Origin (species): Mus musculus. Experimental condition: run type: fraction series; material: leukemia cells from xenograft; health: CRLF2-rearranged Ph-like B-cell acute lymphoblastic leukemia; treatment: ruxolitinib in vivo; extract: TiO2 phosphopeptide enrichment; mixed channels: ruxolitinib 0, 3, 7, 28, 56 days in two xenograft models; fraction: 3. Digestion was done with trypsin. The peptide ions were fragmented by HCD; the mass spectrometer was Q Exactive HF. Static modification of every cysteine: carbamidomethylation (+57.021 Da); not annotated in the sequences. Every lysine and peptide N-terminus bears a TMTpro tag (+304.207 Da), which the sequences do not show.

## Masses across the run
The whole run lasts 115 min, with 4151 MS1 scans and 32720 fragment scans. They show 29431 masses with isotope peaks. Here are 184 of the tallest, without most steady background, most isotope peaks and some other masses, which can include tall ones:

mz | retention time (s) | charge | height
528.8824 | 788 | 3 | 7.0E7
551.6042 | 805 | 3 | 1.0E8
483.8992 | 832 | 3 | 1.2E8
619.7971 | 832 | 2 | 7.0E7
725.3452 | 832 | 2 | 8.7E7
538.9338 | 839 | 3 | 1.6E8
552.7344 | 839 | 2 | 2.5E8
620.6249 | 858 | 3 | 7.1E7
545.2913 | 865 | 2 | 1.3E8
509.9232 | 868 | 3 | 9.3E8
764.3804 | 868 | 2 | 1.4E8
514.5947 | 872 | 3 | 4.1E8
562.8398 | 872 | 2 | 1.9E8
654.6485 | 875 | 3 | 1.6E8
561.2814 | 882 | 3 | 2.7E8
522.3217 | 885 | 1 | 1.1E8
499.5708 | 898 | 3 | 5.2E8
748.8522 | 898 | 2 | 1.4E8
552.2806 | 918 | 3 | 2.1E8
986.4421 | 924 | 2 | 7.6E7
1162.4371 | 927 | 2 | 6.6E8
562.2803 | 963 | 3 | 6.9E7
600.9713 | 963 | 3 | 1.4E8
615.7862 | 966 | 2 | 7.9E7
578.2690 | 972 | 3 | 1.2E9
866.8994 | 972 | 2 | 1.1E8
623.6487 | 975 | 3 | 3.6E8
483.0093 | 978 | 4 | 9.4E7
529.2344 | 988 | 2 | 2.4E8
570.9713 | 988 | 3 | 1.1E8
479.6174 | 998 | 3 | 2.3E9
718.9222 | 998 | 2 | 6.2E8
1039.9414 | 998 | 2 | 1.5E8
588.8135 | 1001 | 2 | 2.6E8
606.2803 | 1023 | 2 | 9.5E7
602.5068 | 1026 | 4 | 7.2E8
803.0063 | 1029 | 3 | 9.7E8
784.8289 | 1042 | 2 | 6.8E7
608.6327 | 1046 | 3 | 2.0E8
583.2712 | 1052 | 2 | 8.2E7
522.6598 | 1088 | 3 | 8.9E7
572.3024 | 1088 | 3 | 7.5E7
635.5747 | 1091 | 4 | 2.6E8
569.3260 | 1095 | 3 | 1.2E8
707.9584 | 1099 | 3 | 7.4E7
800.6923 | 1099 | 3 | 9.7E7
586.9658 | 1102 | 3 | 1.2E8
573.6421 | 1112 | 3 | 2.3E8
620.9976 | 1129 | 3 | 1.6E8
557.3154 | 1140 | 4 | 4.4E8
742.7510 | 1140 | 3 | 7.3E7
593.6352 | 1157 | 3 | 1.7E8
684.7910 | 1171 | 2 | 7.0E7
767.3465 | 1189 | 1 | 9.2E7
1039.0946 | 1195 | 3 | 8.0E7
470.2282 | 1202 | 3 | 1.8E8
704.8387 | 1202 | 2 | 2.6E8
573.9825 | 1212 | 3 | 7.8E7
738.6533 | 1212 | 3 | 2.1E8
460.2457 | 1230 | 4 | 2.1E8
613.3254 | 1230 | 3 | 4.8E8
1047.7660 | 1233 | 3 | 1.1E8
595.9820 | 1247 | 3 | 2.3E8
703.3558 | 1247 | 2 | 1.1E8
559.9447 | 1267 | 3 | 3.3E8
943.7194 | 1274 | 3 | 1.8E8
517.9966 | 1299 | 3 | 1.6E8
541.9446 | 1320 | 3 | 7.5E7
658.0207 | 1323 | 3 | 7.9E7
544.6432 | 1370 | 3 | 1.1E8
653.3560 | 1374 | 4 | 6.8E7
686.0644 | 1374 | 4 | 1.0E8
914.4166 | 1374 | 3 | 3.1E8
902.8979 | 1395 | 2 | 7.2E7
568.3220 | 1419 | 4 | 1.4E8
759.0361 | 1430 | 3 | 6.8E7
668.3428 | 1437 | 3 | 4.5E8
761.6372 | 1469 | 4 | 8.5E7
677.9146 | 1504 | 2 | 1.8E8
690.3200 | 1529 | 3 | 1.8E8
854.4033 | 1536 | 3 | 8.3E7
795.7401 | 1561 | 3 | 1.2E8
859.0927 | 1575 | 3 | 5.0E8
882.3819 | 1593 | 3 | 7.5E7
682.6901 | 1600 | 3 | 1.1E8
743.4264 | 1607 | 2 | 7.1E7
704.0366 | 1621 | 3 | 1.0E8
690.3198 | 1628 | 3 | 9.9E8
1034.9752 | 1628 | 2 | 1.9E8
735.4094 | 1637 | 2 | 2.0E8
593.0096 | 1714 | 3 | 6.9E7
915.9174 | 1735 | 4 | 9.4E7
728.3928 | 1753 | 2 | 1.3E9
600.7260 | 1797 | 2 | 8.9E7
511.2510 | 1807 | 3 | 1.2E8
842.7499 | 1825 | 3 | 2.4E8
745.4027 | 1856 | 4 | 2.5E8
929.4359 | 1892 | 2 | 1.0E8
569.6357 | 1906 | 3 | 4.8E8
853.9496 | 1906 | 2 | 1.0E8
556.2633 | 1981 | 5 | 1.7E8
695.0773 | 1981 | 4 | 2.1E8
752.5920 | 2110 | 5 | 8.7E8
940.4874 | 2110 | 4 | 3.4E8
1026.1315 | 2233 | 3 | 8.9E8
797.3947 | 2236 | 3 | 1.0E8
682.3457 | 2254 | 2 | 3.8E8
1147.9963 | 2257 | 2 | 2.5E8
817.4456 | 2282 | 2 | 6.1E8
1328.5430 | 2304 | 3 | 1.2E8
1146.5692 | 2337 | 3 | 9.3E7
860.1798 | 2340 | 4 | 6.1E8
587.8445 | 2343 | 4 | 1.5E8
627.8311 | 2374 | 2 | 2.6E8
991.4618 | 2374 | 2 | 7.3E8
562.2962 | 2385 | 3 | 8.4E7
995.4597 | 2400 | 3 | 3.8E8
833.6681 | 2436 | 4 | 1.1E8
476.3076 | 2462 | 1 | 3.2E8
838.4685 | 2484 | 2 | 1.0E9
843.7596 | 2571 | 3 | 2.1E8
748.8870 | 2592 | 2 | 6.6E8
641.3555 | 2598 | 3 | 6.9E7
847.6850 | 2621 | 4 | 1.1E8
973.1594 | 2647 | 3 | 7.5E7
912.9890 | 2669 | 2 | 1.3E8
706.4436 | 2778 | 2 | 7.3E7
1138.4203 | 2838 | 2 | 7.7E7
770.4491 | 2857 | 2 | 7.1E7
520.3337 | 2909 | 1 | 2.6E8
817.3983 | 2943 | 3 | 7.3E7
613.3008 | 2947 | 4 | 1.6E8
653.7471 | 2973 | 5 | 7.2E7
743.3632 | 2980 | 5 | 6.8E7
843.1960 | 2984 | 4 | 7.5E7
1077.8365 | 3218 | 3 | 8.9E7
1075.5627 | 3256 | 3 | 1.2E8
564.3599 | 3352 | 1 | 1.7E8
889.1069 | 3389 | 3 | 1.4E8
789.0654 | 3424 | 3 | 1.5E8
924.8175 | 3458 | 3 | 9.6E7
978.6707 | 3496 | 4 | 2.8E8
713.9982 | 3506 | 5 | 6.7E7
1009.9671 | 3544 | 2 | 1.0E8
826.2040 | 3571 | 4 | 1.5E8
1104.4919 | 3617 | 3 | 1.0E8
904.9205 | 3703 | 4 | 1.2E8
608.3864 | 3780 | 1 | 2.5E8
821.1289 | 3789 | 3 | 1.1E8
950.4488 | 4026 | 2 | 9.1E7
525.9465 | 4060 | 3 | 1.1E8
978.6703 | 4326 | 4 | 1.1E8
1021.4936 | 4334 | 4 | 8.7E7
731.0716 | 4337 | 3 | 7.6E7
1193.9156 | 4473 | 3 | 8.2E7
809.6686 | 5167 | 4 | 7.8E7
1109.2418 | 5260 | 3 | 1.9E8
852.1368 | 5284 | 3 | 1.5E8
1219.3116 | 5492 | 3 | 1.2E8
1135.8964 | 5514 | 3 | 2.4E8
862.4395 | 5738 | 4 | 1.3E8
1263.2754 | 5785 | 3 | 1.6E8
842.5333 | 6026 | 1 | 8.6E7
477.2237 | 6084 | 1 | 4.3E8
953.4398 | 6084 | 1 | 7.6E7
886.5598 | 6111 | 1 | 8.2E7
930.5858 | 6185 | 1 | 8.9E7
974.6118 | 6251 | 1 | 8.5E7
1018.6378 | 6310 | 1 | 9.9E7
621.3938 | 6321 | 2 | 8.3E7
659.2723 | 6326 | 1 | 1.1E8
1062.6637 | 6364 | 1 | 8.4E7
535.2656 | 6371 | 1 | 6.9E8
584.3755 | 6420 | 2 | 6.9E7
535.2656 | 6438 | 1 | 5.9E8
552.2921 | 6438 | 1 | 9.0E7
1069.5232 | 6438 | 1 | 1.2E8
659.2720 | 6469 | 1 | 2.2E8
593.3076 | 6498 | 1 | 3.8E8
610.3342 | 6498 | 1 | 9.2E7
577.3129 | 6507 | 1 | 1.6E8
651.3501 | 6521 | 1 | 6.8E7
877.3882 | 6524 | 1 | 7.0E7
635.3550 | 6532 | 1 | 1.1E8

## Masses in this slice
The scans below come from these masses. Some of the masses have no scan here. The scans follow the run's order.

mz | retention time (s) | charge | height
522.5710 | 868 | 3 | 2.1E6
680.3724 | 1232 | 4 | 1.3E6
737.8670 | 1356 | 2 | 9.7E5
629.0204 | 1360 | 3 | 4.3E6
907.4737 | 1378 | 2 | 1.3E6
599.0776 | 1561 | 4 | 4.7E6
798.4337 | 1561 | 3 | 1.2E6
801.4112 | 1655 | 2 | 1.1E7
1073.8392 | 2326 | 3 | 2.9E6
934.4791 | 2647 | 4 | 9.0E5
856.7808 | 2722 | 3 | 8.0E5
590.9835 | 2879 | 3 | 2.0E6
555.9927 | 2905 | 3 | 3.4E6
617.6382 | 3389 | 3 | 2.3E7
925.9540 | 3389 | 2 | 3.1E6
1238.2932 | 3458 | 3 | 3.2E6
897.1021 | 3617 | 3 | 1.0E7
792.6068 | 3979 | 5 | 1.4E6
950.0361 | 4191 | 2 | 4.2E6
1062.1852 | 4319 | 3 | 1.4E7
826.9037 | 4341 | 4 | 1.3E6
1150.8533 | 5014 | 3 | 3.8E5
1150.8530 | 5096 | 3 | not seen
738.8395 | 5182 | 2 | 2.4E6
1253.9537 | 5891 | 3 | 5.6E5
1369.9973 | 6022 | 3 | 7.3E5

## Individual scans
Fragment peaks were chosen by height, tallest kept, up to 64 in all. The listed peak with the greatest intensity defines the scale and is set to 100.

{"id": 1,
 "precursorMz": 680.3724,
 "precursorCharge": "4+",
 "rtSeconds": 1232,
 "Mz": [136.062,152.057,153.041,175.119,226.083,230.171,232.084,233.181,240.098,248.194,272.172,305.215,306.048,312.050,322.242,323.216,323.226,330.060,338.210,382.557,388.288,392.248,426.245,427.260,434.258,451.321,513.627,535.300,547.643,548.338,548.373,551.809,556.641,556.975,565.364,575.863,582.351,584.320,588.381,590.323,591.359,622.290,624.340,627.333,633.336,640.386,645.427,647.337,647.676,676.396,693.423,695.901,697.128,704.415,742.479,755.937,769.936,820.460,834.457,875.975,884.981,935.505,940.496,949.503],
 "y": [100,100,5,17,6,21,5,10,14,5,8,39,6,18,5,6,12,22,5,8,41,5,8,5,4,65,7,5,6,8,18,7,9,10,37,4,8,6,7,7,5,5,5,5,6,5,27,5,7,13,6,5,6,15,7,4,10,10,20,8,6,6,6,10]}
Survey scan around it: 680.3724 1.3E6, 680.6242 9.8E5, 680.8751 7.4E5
Best match: RKQEEQMETEQQNK (99%)
Fragment matches: 305.22: whole tag | 427.26: b5^3 | 451.32: y1 | 513.63: b7^3 | 548.34: y2-NH3 | 556.64: b8^3 | 556.98: b8^3 M+1 | 565.36: y2 | 575.86: b4^2 | 590.32: b9^3 | 633.34: b10^3 | 640.39: b5^2 | 676.40: y3-NH3 | 693.42: y3 | 695.90: b6-NH3^2 | 704.42: b6^2 | 769.94: b7^2 | 834.46: b8^2 | 875.98: b9-H2O^2 | 884.98: b9^2 | 940.50: b10-H2O^2 | 949.50: b10^2

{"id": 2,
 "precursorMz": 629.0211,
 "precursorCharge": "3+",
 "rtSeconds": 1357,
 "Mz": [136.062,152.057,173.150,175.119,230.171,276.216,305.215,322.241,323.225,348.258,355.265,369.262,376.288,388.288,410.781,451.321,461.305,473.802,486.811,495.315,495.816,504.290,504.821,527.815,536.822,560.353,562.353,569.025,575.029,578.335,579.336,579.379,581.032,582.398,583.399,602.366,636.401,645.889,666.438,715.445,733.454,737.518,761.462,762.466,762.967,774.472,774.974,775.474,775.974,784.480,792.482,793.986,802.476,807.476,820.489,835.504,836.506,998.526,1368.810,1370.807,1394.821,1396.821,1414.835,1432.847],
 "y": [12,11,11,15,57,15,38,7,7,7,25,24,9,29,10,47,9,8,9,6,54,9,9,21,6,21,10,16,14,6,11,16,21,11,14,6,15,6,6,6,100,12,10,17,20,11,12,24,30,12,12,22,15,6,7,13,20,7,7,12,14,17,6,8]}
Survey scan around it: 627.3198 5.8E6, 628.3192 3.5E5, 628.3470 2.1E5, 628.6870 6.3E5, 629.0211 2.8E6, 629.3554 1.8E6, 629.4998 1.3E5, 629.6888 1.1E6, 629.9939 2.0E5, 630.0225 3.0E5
Best match: KM(ox)TS(ph)PGQK (85%) or KM(ox)T(ph)SPGQK (15%)
The doubt is over which residue is modified.
Fragment matches under the best match: 305.22: whole tag | 369.26: b1^2 | 451.32: y1 | 527.82: b4-H3PO4^2 | 562.35: y2-NH3 | 579.38: y2 | 636.40: y3 | 715.45: y4-H2O | 733.45: y4 | 737.52: b1 | 802.48: y5-H3PO4

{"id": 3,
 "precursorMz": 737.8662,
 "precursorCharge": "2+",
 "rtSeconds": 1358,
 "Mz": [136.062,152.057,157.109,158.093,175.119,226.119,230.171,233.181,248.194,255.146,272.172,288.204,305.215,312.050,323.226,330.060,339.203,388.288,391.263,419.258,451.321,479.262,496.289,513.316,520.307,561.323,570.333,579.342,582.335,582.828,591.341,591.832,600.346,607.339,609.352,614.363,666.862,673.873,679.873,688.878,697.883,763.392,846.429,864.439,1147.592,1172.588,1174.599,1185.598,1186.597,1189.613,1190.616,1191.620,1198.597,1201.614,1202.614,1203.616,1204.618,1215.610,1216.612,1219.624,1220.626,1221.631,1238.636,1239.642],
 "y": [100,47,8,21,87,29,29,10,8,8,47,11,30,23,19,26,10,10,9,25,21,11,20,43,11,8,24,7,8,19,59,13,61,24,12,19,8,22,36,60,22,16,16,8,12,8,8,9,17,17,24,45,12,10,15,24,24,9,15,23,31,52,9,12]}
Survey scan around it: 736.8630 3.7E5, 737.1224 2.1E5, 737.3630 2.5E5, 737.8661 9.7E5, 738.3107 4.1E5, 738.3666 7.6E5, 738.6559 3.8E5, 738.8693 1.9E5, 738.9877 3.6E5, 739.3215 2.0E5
Best match: NTSSS(ph)TPQLR (60%) or NTSS(ph)STPQLR (30%)
The doubt is over which residue is modified.
Fragment matches under the best match: 157.11: y1-H2O | 158.09: y1-NH3 | 175.12: y1 | 288.20: y2 | 305.22: whole tag | 339.20: PQL internal | 391.26: a1 | 419.26: b1 | 496.29: y4-NH3 | 513.32: y4 | 520.31: b2 | 579.34: a3 | 607.34: b3 | 614.36: y5 | 688.88: precursor-H3PO4^2 | 763.39: b5-H3PO4 | 864.44: b6-H3PO4

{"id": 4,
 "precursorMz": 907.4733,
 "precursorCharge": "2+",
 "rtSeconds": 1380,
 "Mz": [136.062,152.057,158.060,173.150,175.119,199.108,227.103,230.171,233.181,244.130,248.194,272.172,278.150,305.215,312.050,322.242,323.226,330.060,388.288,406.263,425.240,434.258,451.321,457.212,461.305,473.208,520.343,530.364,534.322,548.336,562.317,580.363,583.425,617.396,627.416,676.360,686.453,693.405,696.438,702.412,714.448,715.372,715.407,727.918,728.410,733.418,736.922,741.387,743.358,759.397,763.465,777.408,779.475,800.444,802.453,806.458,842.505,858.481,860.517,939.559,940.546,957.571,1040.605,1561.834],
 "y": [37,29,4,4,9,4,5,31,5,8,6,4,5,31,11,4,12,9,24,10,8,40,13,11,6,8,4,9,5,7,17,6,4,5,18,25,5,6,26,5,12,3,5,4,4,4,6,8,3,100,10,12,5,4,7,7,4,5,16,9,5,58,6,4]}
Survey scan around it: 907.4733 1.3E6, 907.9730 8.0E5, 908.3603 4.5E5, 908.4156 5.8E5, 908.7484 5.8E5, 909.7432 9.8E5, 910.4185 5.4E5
Best match: EQNT(ph)PPKSPQ (99%)
Fragment matches: 227.10: y2-NH3 | 244.13: y2 | 305.22: whole tag | 406.26: a1 | 434.26: b1 | 520.34: KS internal | 530.36: PK internal | 534.32: a2 | 562.32: b2 | 617.40: PKS internal | 627.42: PPK internal | 676.36: b3 | 693.41: b7-H3PO4^2 | 714.45: PPKS internal | 736.92: b8-H3PO4^2 | 759.40: b4-H3PO4 | 763.47: y4 | 842.51: y5-H2O | 858.48: precursor-H3PO4^2 | 860.52: y5 | 939.56: y6-H2O | 940.55: y6-NH3 | 957.57: y6 | 1040.61: y7-H3PO4

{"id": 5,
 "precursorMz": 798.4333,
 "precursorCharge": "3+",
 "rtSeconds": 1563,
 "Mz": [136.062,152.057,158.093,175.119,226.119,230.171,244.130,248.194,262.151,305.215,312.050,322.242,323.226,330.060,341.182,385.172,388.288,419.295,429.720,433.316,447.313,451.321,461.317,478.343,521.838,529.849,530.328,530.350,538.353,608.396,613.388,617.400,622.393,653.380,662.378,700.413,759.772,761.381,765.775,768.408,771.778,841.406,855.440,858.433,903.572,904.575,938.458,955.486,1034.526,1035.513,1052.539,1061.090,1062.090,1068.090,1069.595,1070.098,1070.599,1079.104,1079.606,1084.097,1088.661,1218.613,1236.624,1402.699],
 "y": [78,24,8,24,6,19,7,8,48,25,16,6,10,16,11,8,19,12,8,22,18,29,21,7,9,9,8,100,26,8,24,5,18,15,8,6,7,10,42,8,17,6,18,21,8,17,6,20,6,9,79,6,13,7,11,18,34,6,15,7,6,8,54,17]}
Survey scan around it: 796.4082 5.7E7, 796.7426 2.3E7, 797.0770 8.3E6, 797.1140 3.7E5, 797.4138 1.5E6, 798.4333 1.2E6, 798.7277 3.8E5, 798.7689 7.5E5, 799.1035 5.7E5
Best match: RKPS(ph)PSPPPPTATESR (99%)
Fragment matches: 158.09: y1-NH3 | 175.12: y1 | 262.15: y2 | 305.22: whole tag | 429.72: y8^2 | 447.31: b2^2 | 461.32: b1 | 530.35: b4-H3PO4^2 | 622.39: b6-H3PO4^2 | 662.38: b6-H2O^2 | 761.38: y7 | 765.78: precursor-H3PO4^3 | 841.41: y8-NH3 | 858.43: y8 | 938.46: y9-NH3 | 955.49: y9 | 1034.53: y10-H2O | 1035.51: y10-NH3 | 1052.54: y10 | 1218.61: y12-H2O | 1236.62: y12 | 1402.70: y14-H3PO4

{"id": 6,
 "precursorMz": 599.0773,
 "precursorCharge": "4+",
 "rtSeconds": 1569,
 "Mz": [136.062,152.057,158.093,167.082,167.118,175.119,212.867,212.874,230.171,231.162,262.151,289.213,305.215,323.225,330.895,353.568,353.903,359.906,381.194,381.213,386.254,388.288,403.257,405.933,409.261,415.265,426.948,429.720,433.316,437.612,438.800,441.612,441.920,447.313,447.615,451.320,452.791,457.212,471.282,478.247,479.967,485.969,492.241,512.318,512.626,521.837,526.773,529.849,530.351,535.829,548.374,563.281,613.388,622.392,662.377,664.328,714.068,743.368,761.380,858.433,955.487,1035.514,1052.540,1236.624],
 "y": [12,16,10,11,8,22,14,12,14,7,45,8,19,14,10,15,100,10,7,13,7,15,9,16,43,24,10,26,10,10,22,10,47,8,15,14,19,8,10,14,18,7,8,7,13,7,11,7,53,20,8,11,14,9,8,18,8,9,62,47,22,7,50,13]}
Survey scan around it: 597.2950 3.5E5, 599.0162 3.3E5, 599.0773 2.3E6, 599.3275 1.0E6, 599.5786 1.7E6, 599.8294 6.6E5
Same neutral mass as scan 5, at another charge and at about the same time. Recurring here: scan 5's y1, y2, y7, y8, y8^2, y9, y10 and y12.
Best match: RKPS(ph)PSPPPPTATESR (99%)
Fragment matches: 158.09: y1-NH3 | 175.12: y1 | 231.16: b1^2 | 262.15: y2 | 305.22: whole tag | 330.90: b3^3 | 381.19: y7^2 | 429.72: y8^2 | 438.80: b2-NH3^2 | 447.31: b2^2 | 478.25: y9^2 | 492.24: y4 | 512.63: b8^3 | 526.77: y10^2 | 530.35: b4-H3PO4^2 | 563.28: y5 | 622.39: b6-H3PO4^2 | 662.38: b6-H2O^2 | 664.33: y6 | 743.37: y7-H2O | 761.38: y7 | 858.43: y8 | 955.49: y9 | 1035.51: y10-NH3 | 1052.54: y10 | 1236.62: y12

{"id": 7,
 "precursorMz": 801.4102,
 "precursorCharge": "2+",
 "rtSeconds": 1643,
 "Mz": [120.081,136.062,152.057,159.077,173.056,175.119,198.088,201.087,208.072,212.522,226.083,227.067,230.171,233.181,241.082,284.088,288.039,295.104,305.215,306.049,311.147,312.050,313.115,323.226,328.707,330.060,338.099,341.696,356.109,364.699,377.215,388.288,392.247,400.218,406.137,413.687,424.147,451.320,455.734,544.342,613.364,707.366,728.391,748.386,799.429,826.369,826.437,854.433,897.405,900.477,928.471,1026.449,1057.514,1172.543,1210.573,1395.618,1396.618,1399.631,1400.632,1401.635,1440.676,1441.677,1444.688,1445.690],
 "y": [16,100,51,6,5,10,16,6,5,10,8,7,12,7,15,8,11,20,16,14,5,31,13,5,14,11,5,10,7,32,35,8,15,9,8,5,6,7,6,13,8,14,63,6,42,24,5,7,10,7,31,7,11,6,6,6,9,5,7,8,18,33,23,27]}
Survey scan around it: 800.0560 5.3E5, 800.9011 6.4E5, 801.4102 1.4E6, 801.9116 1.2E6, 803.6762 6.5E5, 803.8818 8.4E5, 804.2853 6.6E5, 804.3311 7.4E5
Best match: no peptide assigned

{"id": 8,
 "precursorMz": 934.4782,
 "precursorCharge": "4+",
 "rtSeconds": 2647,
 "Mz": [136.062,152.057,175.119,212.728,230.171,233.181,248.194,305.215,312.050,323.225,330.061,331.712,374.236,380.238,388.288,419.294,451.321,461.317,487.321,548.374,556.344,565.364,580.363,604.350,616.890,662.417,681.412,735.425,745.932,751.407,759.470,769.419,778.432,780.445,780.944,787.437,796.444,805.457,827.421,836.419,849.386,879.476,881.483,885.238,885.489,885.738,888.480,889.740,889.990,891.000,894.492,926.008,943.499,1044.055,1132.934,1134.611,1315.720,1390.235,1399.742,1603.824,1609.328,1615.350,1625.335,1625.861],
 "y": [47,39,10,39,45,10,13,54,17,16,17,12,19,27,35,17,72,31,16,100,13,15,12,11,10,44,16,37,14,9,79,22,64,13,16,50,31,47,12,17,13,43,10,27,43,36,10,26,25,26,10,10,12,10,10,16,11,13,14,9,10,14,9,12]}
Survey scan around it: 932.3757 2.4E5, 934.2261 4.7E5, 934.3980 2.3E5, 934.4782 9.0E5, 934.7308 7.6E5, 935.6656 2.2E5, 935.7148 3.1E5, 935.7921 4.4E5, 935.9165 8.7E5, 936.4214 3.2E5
Best match: RPNKQEES(ph)ES(ph)PVDRPLTENPPNK at M+1 (70%) or RPNKQEES(ph)ESPVDRPLT(ph)ENPPNK at M+1 (25%) or RPNKQEESES(ph)PVDRPLT(ph)ENPPNK at M+1 (5%)
The doubt is over which residue is modified.
Fragment matches under the best match: 305.22: whole tag | 331.71: y3^2 | 380.24: y4^2 | 451.32: y1 | 461.32: b1 | 565.36: y2 | 616.89: b5^2 | 662.42: y3 | 681.41: b6^2 | 735.43: y10^2 | 745.93: b7^2 | 759.47: y4 | 780.45: b8-H3PO4^2 | 780.94: b8-H3PO4^2 M+1 | 891.00: y13^2

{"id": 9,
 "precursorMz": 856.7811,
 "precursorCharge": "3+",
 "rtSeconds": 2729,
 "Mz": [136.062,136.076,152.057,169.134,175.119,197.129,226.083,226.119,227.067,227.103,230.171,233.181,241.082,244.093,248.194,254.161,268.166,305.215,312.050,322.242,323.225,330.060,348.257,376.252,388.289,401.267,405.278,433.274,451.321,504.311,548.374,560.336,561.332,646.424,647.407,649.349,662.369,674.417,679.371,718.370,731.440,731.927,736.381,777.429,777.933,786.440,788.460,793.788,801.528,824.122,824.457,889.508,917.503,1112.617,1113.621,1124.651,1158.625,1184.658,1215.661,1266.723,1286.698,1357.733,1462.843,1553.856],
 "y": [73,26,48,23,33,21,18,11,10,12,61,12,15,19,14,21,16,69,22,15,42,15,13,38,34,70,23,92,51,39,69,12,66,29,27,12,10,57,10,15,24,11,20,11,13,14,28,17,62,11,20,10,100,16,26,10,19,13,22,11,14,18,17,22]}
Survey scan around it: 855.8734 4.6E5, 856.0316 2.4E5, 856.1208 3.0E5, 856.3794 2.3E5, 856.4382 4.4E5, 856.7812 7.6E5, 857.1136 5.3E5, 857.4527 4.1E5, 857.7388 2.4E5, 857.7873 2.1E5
Best match: QAGIGGEPVAAGAGCS(ph)PRPK (99%)
Fragment matches: 169.13: PV-CO internal | 197.13: PV internal | 226.08: GGE-H2O internal | 227.10: EP internal | 244.09: GGE internal | 254.16: PR internal | 268.17: PVA internal | 305.22: whole tag | 401.27: y4^2 | 405.28: a1 | 433.27: b1 | 451.32: y1 | 504.31: b2 | 548.37: y2 | 561.33: b3 | 646.42: a4 | 674.42: b4 | 679.37: y11-H3PO4^2 | 731.44: b5 | 777.43: y13-H3PO4^2 | 777.93: y13-H3PO4^2 M+1 | 788.46: b6 | 801.53: y4 | 824.12: precursor-H3PO4^3 | 824.46: precursor-H3PO4^3 M+1 | 889.51: a7 | 917.50: b7 | 1113.62: b9 | 1184.66: b10 | 1215.66: y9-H3PO4 | 1286.70: y10-H3PO4 | 1357.73: y11-H3PO4 | 1553.86: y13-H3PO4

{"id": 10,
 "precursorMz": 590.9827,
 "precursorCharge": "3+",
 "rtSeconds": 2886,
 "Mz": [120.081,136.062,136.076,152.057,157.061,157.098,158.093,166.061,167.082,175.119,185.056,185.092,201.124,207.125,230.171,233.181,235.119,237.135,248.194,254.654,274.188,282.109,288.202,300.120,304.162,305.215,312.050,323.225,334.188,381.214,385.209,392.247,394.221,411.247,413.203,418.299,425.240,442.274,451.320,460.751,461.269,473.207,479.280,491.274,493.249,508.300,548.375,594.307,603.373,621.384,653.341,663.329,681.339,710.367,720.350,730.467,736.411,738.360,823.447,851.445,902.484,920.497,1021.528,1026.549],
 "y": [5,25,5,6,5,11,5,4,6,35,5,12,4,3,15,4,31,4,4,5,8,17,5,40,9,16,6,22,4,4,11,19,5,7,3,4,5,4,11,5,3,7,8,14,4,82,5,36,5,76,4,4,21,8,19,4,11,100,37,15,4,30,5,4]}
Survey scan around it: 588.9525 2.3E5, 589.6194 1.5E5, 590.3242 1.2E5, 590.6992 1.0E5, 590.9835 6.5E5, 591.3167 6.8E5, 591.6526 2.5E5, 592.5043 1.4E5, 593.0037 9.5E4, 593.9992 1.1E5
Best match: SSDSGLPSDIPHVR (99%)
Fragment matches: 157.10: PS-CO internal | 158.09: y1-NH3 | 167.08: PS-H2O internal | 175.12: y1 | 185.09: PS internal | 207.13: PH-CO internal | 235.12: PH internal | 237.14: HV internal | 254.65: y4^2 | 274.19: y2 | 282.11: PSD-H2O internal | 300.12: PSD internal | 305.22: whole tag | 334.19: PHV internal | 392.25: b1 | 394.22: y3-NH3 | 411.25: y3 | 413.20: LPSD internal | 460.75: y8^2 | 461.27: b2-H2O | 479.28: b2 | 491.27: y4-NH3 | 508.30: y4 | 594.31: b3 | 621.38: y5 | 653.34: a4 | 663.33: b4-H2O | 681.34: b4 | 710.37: a5 | 720.35: b5-H2O | 736.41: y6 | 738.36: b5 | 823.45: y7 | 851.45: b6 | 902.48: y8-H2O | 920.50: y8

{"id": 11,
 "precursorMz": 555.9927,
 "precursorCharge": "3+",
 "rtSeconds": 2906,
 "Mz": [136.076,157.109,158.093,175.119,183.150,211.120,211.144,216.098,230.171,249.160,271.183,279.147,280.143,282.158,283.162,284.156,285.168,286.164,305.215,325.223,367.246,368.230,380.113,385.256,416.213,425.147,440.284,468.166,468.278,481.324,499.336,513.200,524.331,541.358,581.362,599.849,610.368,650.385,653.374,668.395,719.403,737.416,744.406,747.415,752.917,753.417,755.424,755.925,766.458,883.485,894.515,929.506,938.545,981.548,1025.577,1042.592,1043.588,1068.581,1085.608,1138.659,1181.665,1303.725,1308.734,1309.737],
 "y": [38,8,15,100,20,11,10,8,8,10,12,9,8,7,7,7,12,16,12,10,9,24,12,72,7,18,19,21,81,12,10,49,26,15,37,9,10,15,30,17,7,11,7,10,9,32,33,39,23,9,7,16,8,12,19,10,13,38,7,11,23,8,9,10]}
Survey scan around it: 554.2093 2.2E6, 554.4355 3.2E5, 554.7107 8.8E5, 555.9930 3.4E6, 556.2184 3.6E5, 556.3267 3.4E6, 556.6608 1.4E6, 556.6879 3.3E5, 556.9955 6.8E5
Best match: YISSQIERPIR (99%)
Fragment matches: 136.08: imm. Y | 157.11: y1-H2O | 158.09: y1-NH3 | 175.12: y1 | 183.15: PI-CO internal | 211.14: PI internal | 216.10: SQ internal | 271.18: y4^2 | 305.22: whole tag | 367.25: y3-H2O | 368.23: y3-NH3 | 385.26: y3 | 416.21: ISSQ internal | 440.28: a1 | 468.28: b1 | 524.33: y4-NH3 | 541.36: y4 | 581.36: b2 | 599.85: y10^2 | 650.39: b3-H2O | 653.37: y5-NH3 | 668.40: b3 | 737.42: b4-H2O | 755.42: b4 | 766.46: y6-NH3 | 883.49: b5 | 894.52: y7-NH3 | 981.55: y8-NH3 | 1068.58: y9-NH3 | 1085.61: y9 | 1181.67: y10-NH3

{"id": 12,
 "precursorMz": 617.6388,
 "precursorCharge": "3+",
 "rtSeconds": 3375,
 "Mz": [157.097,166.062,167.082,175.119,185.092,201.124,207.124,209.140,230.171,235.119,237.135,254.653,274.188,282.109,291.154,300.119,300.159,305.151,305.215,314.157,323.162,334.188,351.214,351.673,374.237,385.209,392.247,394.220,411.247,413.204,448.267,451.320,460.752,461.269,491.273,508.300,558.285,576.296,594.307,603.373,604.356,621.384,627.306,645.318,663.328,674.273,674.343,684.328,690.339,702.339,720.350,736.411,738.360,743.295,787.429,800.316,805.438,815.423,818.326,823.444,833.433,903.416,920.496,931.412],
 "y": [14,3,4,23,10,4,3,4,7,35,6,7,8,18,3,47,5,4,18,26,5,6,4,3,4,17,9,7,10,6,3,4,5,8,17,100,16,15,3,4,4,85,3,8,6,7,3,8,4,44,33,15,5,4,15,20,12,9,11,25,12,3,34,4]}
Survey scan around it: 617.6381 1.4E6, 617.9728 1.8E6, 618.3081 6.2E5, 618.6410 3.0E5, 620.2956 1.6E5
Compared with scan 10, the neutral mass is about 79.97 Da heavier. Shared peaks include scan 10's y3, y4, y4^2, y5, y6, y7, y8 and y8^2. Moved by the same mass: that scan's b3 to 674.27, b5 to 818.33, b6 to 931.41.
Best match: SS(ph)DSGLPSDIPHVR (90%) or S(ph)SDSGLPSDIPHVR (5%)
The doubt is over which residue is modified.
Fragment matches under the best match: 157.10: PS-CO internal | 167.08: PS-H2O internal | 175.12: y1 | 185.09: PS internal | 207.12: PH-CO internal | 209.14: HV-CO internal | 235.12: PH internal | 237.14: HV internal | 254.65: y4^2 | 274.19: y2 | 282.11: PSD-H2O internal | 300.12: PSD internal | 305.22: whole tag | 334.19: PHV internal | 392.25: b1 | 394.22: y3-NH3 | 411.25: y3 | 413.20: LPSD internal | 460.75: y8^2 | 461.27: b2-H3PO4 | 491.27: y4-NH3 | 508.30: y4 | 576.30: b3-H3PO4 | 604.36: y5-NH3 | 621.38: y5 | 663.33: b4-H3PO4 | 674.27: b3 | 720.35: b5-H3PO4 | 736.41: y6 | 743.30: b4-H2O | 800.32: b5-H2O | 805.44: y7-H2O | 818.33: b5 | 823.44: y7 | 833.43: b6-H3PO4 | 903.42: a6 | 920.50: y8 | 931.41: b6

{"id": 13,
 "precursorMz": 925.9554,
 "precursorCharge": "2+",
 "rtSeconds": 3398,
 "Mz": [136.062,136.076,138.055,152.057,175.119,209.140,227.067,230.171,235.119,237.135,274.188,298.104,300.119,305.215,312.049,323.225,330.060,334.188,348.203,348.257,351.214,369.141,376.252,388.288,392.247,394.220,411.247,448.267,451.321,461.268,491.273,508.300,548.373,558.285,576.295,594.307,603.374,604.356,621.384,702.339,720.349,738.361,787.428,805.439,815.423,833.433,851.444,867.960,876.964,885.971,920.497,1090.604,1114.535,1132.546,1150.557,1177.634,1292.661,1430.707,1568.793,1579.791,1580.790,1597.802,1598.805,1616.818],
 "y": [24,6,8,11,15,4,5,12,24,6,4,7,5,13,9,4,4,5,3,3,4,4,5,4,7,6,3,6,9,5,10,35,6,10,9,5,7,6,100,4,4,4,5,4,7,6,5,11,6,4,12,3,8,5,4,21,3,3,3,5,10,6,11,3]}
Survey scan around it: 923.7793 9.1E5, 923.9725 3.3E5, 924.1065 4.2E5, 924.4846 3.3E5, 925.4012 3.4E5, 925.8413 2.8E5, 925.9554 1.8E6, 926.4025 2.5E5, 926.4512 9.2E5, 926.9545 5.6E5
The same neutral mass as scan 12, in a different charge state and at about the same time. The peaks in common include that scan's b1, y1, y2, y3, y4, y5 and y8.
Best match: SS(ph)DSGLPSDIPHVR (95%)
Fragment matches: 175.12: y1 | 209.14: HV-CO internal | 235.12: PH internal | 237.14: HV internal | 274.19: y2 | 300.12: PSD internal | 305.22: whole tag | 334.19: PHV internal | 348.20: IPH internal | 392.25: b1 | 394.22: y3-NH3 | 411.25: y3 | 461.27: b2-H3PO4 | 491.27: y4-NH3 | 508.30: y4 | 576.30: b3-H3PO4 | 604.36: y5-NH3 | 621.38: y5 | 720.35: b5-H3PO4 | 805.44: y7-H2O | 833.43: b6-H3PO4 | 876.96: precursor-H3PO4^2 | 920.50: y8 | 1090.60: y10 | 1132.55: b9-H3PO4 | 1177.63: y11 | 1292.66: y12

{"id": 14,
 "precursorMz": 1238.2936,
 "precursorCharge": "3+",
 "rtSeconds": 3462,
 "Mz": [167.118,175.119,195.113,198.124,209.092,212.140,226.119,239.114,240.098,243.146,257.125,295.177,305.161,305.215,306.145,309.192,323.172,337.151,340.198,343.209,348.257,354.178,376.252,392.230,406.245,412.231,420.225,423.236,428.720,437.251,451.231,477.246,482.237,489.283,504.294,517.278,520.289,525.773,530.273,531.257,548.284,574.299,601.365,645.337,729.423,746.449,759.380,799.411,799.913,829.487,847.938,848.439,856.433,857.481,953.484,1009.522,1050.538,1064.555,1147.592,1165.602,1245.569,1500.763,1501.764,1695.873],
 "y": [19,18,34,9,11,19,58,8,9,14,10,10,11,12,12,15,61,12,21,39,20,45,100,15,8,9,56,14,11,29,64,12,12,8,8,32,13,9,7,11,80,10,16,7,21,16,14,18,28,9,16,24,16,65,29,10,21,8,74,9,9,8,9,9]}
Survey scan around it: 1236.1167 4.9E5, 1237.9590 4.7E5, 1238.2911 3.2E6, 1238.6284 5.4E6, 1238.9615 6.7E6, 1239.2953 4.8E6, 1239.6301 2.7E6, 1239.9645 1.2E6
Best match: APQQQPPPQQPPPPQPPPQQPPPPPSYS(ph)PAR (95%)
Fragment matches: 175.12: y1 | 305.22: whole tag | 323.17: QPP internal | 343.21: y3 | 348.26: a1 | 354.18: PQQ internal | 376.25: b1 | 412.23: y4-H3PO4 | 420.23: QPPP internal | 428.72: y8-H3PO4^2 | 451.23: QQPP internal | 477.25: y9-H3PO4^2 | 482.24: PQQQ internal | 517.28: PPPPQ internal | 525.77: y10-H3PO4^2 | 548.28: PPPQQ internal | 574.30: y11-H3PO4^2 | 601.37: b3 | 645.34: PPPQQP internal | 729.42: b4 | 759.38: y7-H3PO4 | 799.41: y15-H3PO4^2 | 799.91: y15-H3PO4^2 M+1 | 829.49: a5 | 847.94: y16-H3PO4^2 | 848.44: y16-H3PO4^2 M+1 | 856.43: y8-H3PO4 | 857.48: b5 | 953.48: y9-H3PO4 | 1050.54: y10-H3PO4 | 1147.59: y11-H3PO4 | 1245.57: y11 | 1500.76: y14-H3PO4 | 1501.76: y14-H3PO4 M+1

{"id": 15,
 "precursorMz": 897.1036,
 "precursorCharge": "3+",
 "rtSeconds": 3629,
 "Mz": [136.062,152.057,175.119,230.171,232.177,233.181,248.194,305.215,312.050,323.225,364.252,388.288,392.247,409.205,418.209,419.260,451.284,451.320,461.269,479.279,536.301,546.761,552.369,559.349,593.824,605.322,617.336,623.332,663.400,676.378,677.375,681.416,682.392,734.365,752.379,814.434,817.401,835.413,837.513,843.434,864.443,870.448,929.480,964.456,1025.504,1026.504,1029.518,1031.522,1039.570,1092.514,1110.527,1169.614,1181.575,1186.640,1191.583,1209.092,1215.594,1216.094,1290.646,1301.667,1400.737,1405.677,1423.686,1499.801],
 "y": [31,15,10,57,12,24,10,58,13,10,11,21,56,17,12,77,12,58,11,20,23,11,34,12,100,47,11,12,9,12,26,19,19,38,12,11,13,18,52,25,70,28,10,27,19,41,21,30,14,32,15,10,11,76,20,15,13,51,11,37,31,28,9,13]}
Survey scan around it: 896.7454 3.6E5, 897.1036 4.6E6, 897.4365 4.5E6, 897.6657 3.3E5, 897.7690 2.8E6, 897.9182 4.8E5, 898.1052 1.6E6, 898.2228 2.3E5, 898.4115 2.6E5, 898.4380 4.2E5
Best match: SSGSET(ph)EQVVDFSDRETK (90%) or SSGS(ph)ETEQVVDFSDRETK (10%)
The doubt is over which residue is modified.
Fragment matches under the best match: 305.22: whole tag | 364.25: a1 | 392.25: b1 | 419.26: y4^2 | 451.28: a2 | 451.32: y1 | 461.27: b2-H2O | 479.28: b2 | 536.30: b3 | 552.37: y2 | 593.82: y7^2 | 605.32: b4-H2O | 623.33: b4 | 663.40: y3-H2O | 681.42: y3 | 734.37: b5-H2O | 752.38: b5 | 814.43: y11^2 | 835.41: b6-H3PO4 | 837.51: y4 | 864.44: precursor-H3PO4^3 | 870.45: y12-NH3^2 | 964.46: b7-H3PO4 | 1039.57: y6 | 1092.51: b8-H3PO4 | 1169.61: y7-NH3 | 1186.64: y7 | 1191.58: b9-H3PO4 | 1290.65: b10-H3PO4 | 1301.67: y8 | 1400.74: y9 | 1405.68: b11-H3PO4 | 1499.80: y10

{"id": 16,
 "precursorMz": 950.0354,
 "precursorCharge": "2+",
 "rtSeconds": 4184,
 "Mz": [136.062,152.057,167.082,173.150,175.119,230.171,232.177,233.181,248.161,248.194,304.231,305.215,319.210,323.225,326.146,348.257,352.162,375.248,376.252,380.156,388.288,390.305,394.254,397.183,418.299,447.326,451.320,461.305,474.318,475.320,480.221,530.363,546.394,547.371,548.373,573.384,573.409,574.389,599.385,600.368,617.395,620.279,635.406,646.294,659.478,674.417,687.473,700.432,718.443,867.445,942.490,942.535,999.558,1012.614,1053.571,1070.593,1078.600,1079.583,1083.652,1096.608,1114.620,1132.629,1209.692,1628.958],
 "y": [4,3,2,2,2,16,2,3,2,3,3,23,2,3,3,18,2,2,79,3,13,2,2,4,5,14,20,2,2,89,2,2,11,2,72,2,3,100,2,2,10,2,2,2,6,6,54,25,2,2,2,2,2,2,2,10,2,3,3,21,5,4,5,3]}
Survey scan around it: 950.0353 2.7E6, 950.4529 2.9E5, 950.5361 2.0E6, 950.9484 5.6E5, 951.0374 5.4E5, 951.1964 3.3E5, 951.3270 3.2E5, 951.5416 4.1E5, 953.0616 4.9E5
Best match: AVVLPGGNAT(ph)SPK (60%) or AVVLPGGNATS(ph)PK (40%)
The doubt is over which residue is modified.
Fragment matches under the best match: 305.22: whole tag | 326.15: PGGN internal | 348.26: a1 | 376.25: b1 | 397.18: PGGNA internal | 447.33: a2 | 451.32: y1 | 475.32: b2 | 530.36: y2-H2O | 546.39: a3 | 548.37: y2 | 574.39: b3 | 617.40: y3-H2O | 635.41: y3 | 659.48: a4 | 687.47: b4 | 718.44: y4-H3PO4 | 1012.61: b8 | 1083.65: b9 | 1114.62: y9-H3PO4

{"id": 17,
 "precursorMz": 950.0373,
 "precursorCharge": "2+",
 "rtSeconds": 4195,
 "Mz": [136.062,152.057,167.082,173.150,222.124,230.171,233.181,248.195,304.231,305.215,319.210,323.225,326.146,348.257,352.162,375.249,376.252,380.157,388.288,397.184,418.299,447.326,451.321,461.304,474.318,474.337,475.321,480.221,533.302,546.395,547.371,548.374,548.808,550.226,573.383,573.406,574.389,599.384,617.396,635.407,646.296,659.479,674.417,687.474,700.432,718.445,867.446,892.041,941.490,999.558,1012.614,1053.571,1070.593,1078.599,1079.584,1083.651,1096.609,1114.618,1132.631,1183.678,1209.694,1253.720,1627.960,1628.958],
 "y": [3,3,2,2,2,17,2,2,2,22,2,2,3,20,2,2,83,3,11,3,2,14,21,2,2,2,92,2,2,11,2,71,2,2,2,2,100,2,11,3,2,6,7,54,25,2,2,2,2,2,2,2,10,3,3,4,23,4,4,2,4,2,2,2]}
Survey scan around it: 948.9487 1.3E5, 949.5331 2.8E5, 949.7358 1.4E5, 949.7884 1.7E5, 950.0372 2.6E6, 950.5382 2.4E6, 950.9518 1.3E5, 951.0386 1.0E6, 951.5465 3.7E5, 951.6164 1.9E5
Best match: AVVLPGGNAT(ph)SPK (70%) or AVVLPGGNATS(ph)PK (30%)
The doubt is over which residue is modified.
Fragment matches under the best match: 305.22: whole tag | 326.15: PGGN internal | 348.26: a1 | 376.25: b1 | 397.18: PGGNA internal | 447.33: a2 | 451.32: y1 | 475.32: b2 | 546.40: a3 | 548.37: y2 | 574.39: b3 | 617.40: y3-H2O | 635.41: y3 | 659.48: a4 | 687.47: b4 | 718.45: y4-H3PO4 | 1012.61: b8 | 1083.65: b9 | 1114.62: y9-H3PO4 | 1253.72: b11-H3PO4

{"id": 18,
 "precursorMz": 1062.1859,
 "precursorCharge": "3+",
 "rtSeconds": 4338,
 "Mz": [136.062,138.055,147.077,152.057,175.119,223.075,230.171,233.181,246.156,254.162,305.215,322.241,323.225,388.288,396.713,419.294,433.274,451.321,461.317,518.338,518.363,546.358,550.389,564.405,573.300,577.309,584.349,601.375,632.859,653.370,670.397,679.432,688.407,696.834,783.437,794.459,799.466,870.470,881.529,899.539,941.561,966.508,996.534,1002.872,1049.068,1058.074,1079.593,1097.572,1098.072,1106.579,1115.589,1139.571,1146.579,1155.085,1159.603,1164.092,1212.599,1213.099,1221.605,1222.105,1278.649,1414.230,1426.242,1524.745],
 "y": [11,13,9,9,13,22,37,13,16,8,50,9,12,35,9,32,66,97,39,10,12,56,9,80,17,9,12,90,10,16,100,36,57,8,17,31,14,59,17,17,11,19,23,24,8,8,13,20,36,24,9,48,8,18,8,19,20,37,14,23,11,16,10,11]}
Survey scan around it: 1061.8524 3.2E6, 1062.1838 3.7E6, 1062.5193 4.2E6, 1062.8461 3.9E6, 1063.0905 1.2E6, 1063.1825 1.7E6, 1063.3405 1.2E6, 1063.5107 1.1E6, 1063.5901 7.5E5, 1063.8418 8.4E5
Best match: RGTS(ph)PRPPEGGLGYS(ph)QLGDDDLK at M+1 (70%) or RGTS(ph)PRPPEGGLGY(ph)SQLGDDDLK at M+1 (20%) or RGT(ph)SPRPPEGGLGYS(ph)QLGDDDLK at M+1 (5%)
The doubt is over which residue is modified.
Fragment matches under the best match: 305.22: whole tag | 451.32: y1 | 461.32: b1 | 518.34: b2 | 564.41: y2 | 577.31: PRPPE internal | 601.38: b3-H2O | 632.86: b9-H3PO4^2 | 679.43: y3 | 688.41: b4-H3PO4 | 794.46: y4 | 941.56: b6-H3PO4 | 966.51: y6 | 1079.59: y7

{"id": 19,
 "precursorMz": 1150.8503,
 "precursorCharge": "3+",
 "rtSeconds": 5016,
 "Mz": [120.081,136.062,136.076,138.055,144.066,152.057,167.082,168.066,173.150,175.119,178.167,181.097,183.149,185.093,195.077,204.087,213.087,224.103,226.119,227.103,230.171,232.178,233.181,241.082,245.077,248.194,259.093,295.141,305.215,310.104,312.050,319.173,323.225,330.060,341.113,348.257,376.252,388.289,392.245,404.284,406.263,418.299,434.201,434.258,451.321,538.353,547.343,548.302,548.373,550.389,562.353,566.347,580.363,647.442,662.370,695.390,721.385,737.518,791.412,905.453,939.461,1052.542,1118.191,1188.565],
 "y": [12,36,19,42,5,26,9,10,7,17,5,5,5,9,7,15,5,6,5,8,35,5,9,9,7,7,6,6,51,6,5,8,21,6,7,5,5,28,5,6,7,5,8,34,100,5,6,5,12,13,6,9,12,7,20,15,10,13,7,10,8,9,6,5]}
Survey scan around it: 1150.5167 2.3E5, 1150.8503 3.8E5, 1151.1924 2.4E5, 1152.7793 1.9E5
Best match: ELDENVEY(ph)EERESEFDIEDEDK at M+1 (65%) or ELDENVEYEERES(ph)EFDIEDEDK at M+1 (20%)
The doubt is over which residue is modified.
Fragment matches under the best match: 120.08: imm. F | 136.08: imm. Y | 305.22: whole tag | 406.26: a1 | 434.26: b1 | 451.32: y1 | 547.34: b2 | 566.35: y2 | 662.37: b3 | 695.39: y3 | 791.41: b4 | 905.45: b5 | 939.46: y5 | 1052.54: y6

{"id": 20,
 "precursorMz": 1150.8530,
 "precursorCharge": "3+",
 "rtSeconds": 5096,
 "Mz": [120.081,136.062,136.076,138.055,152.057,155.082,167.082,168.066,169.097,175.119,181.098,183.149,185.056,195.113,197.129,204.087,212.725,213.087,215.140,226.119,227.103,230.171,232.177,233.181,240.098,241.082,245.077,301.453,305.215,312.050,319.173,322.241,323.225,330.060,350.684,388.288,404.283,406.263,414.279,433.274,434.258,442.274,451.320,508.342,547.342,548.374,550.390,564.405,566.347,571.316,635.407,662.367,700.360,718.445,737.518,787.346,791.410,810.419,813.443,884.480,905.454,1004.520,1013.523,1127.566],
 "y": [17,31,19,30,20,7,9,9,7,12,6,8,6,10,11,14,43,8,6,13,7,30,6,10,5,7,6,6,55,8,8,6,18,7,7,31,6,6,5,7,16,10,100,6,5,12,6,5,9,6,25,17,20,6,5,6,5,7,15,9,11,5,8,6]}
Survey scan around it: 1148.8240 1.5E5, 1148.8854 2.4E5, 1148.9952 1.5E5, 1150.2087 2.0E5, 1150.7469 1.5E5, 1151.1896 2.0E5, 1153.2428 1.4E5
Best match: ELDENVEY(ph)EERESEFDIEDEDK at M+1 (60%) or ELDENVEYEERES(ph)EFDIEDEDK at M+1 (30%)
The doubt is over which residue is modified.
Fragment matches under the best match: 120.08: imm. F | 136.08: imm. Y | 305.22: whole tag | 406.26: a1 | 434.26: b1 | 451.32: y1 | 547.34: b2 | 566.35: y2 | 662.37: b3 | 791.41: b4 | 810.42: y4 | 905.45: b5 | 1004.52: b6

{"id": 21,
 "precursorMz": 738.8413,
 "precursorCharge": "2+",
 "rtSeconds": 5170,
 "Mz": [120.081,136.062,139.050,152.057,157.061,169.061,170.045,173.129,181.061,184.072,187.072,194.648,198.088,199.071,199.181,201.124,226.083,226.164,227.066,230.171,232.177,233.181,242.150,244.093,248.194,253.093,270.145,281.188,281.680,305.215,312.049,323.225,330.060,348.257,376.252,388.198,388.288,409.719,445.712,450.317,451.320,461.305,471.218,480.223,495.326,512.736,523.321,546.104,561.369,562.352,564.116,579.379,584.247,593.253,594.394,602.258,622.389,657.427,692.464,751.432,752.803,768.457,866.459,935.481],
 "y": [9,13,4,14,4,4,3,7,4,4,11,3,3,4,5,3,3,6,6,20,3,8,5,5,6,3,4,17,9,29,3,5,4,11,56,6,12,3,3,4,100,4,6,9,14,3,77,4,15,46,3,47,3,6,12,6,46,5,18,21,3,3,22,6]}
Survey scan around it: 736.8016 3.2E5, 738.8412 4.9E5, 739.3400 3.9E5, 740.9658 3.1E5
Best match: unassigned

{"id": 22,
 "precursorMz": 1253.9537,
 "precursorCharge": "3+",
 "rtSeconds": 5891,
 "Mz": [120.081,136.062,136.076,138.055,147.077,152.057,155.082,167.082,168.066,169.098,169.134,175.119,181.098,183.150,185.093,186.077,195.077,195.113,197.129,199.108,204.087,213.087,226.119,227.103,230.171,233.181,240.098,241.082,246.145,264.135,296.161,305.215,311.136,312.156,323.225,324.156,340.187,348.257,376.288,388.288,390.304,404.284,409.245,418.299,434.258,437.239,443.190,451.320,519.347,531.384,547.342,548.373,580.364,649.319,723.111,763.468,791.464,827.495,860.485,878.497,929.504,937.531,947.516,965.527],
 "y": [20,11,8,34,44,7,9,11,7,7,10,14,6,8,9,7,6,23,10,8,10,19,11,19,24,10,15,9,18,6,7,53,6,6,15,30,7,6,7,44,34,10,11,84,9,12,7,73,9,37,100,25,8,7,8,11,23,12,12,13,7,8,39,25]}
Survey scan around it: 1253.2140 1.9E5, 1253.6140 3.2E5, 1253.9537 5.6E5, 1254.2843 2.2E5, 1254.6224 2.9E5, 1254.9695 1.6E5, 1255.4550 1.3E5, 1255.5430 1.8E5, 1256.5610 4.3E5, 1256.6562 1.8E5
Best match: IEPFSSPPELPDVM(ox)KPQDS(ph)GGSANEQAVQ at M+1 (35%) or IEPFSSPPELPDVM(ox)KPQDSGGS(ph)ANEQAVQ at M+1 (35%) or IEPFSS(ph)PPELPDVM(ox)KPQDSGGSANEQAVQ at M+1 (10%)
The doubt is over which residue is modified.
Fragment matches under the best match: 120.08: imm. F | 147.08: y1 | 246.15: y2 | 305.22: whole tag | 312.16: PDV internal | 324.16: PPE internal | 340.19: PEL internal | 390.30: a1 | 418.30: b1 | 437.24: PPEL internal | 443.19: ANEQ internal | 519.35: a2 | 547.34: b2 | 649.32: PPELPD internal | 763.47: a4 | 791.46: b4 | 860.49: b5-H2O | 878.50: b5 | 937.53: a6 | 947.52: b6-H2O | 965.53: b6

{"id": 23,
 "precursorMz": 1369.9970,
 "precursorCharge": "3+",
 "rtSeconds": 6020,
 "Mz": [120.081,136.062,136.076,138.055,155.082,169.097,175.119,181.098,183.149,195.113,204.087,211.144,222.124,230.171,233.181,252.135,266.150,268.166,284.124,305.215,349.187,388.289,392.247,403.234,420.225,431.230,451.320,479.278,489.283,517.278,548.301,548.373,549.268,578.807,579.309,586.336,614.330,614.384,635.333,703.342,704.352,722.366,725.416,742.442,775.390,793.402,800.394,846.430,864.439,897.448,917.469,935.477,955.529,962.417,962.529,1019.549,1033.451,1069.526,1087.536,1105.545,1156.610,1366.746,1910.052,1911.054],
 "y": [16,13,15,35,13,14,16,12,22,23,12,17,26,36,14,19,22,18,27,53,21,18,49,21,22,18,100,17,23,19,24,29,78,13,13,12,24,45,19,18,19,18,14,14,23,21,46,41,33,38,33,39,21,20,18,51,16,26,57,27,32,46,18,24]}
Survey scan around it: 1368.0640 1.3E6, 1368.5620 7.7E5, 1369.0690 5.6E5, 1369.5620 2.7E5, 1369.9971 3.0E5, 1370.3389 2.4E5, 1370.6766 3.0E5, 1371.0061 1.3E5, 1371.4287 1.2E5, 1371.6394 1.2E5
Best match: SSS(ph)SSAAAST(ph)PPPGPPAPADPLGYLPLHGGYQYK at M+1 (30%) or SSSSS(ph)AAAST(ph)PPPGPPAPADPLGYLPLHGGYQYK at M+1 (25%) or SSSS(ph)SAAAST(ph)PPPGPPAPADPLGYLPLHGGYQYK at M+1 (25%)
The doubt is over which residue is modified.
Fragment matches under the best match: 136.08: imm. Y | 252.14: PPG internal | 266.15: PPA internal | 268.17: PLG internal | 284.12: PAD internal | 305.22: whole tag | 349.19: PPPG internal | 392.25: b1 | 420.23: PGPPA internal | 431.23: PLGY internal | 451.32: y1 | 479.28: b2 | 517.28: PPGPPA internal | 548.30: b3-H3PO4 | 549.27: PPAPAD internal | 578.81: y7^2 | 579.31: y7^2 M+1 | 614.38: y2 | 635.33: b4-H3PO4 | 722.37: b5-H3PO4 | 725.42: y3-NH3 | 742.44: y3 | 793.40: b6-H3PO4 | 864.44: b7-H3PO4 | 935.48: b8-H3PO4 | 955.53: y14^2 | 962.42: b7 | 962.53: y5 | 1019.55: y6 | 1033.45: b8 | 1156.61: y7 | 1366.75: y9 | 1910.05: y14 | 1911.05: y14 M+1

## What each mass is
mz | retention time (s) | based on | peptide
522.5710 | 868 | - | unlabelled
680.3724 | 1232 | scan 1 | RKQEEQMETEQQNK
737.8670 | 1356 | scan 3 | NTSSS(ph)TPQLR (site uncertain)
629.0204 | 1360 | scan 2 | KM(ox)TS(ph)PGQK (site uncertain)
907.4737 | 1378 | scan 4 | EQNT(ph)PPKSPQ
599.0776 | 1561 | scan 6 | RKPS(ph)PSPPPPTATESR
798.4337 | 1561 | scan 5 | RKPS(ph)PSPPPPTATESR
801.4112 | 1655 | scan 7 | unlabelled
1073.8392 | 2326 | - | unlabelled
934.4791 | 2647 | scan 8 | RPNKQEES(ph)ES(ph)PVDRPLTENPPNK at M+1 (site uncertain)
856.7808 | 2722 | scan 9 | QAGIGGEPVAAGAGCS(ph)PRPK
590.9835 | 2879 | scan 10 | SSDSGLPSDIPHVR
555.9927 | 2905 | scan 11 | YISSQIERPIR
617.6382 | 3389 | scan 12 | SS(ph)DSGLPSDIPHVR (site uncertain)
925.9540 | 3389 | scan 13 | SS(ph)DSGLPSDIPHVR
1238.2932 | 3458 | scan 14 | APQQQPPPQQPPPPQPPPQQPPPPPSYS(ph)PAR
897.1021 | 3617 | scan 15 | SSGSET(ph)EQVVDFSDRETK (site uncertain)
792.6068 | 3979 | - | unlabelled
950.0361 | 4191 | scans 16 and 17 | AVVLPGGNAT(ph)SPK (site uncertain)
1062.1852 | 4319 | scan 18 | RGTS(ph)PRPPEGGLGYS(ph)QLGDDDLK at M+1 (site uncertain)
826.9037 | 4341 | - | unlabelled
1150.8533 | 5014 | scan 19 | ELDENVEY(ph)EERESEFDIEDEDK at M+1 (site uncertain)
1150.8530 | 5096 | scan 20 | ELDENVEY(ph)EERESEFDIEDEDK at M+1 (site uncertain)
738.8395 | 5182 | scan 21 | unlabelled
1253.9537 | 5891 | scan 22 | IEPFSSPPELPDVM(ox)KPQDS(ph)GGSANEQAVQ at M+1 (only a guess)
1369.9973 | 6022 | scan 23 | SSS(ph)SSAAAST(ph)PPPGPPAPADPLGYLPLHGGYQYK at M+1 (only a guess)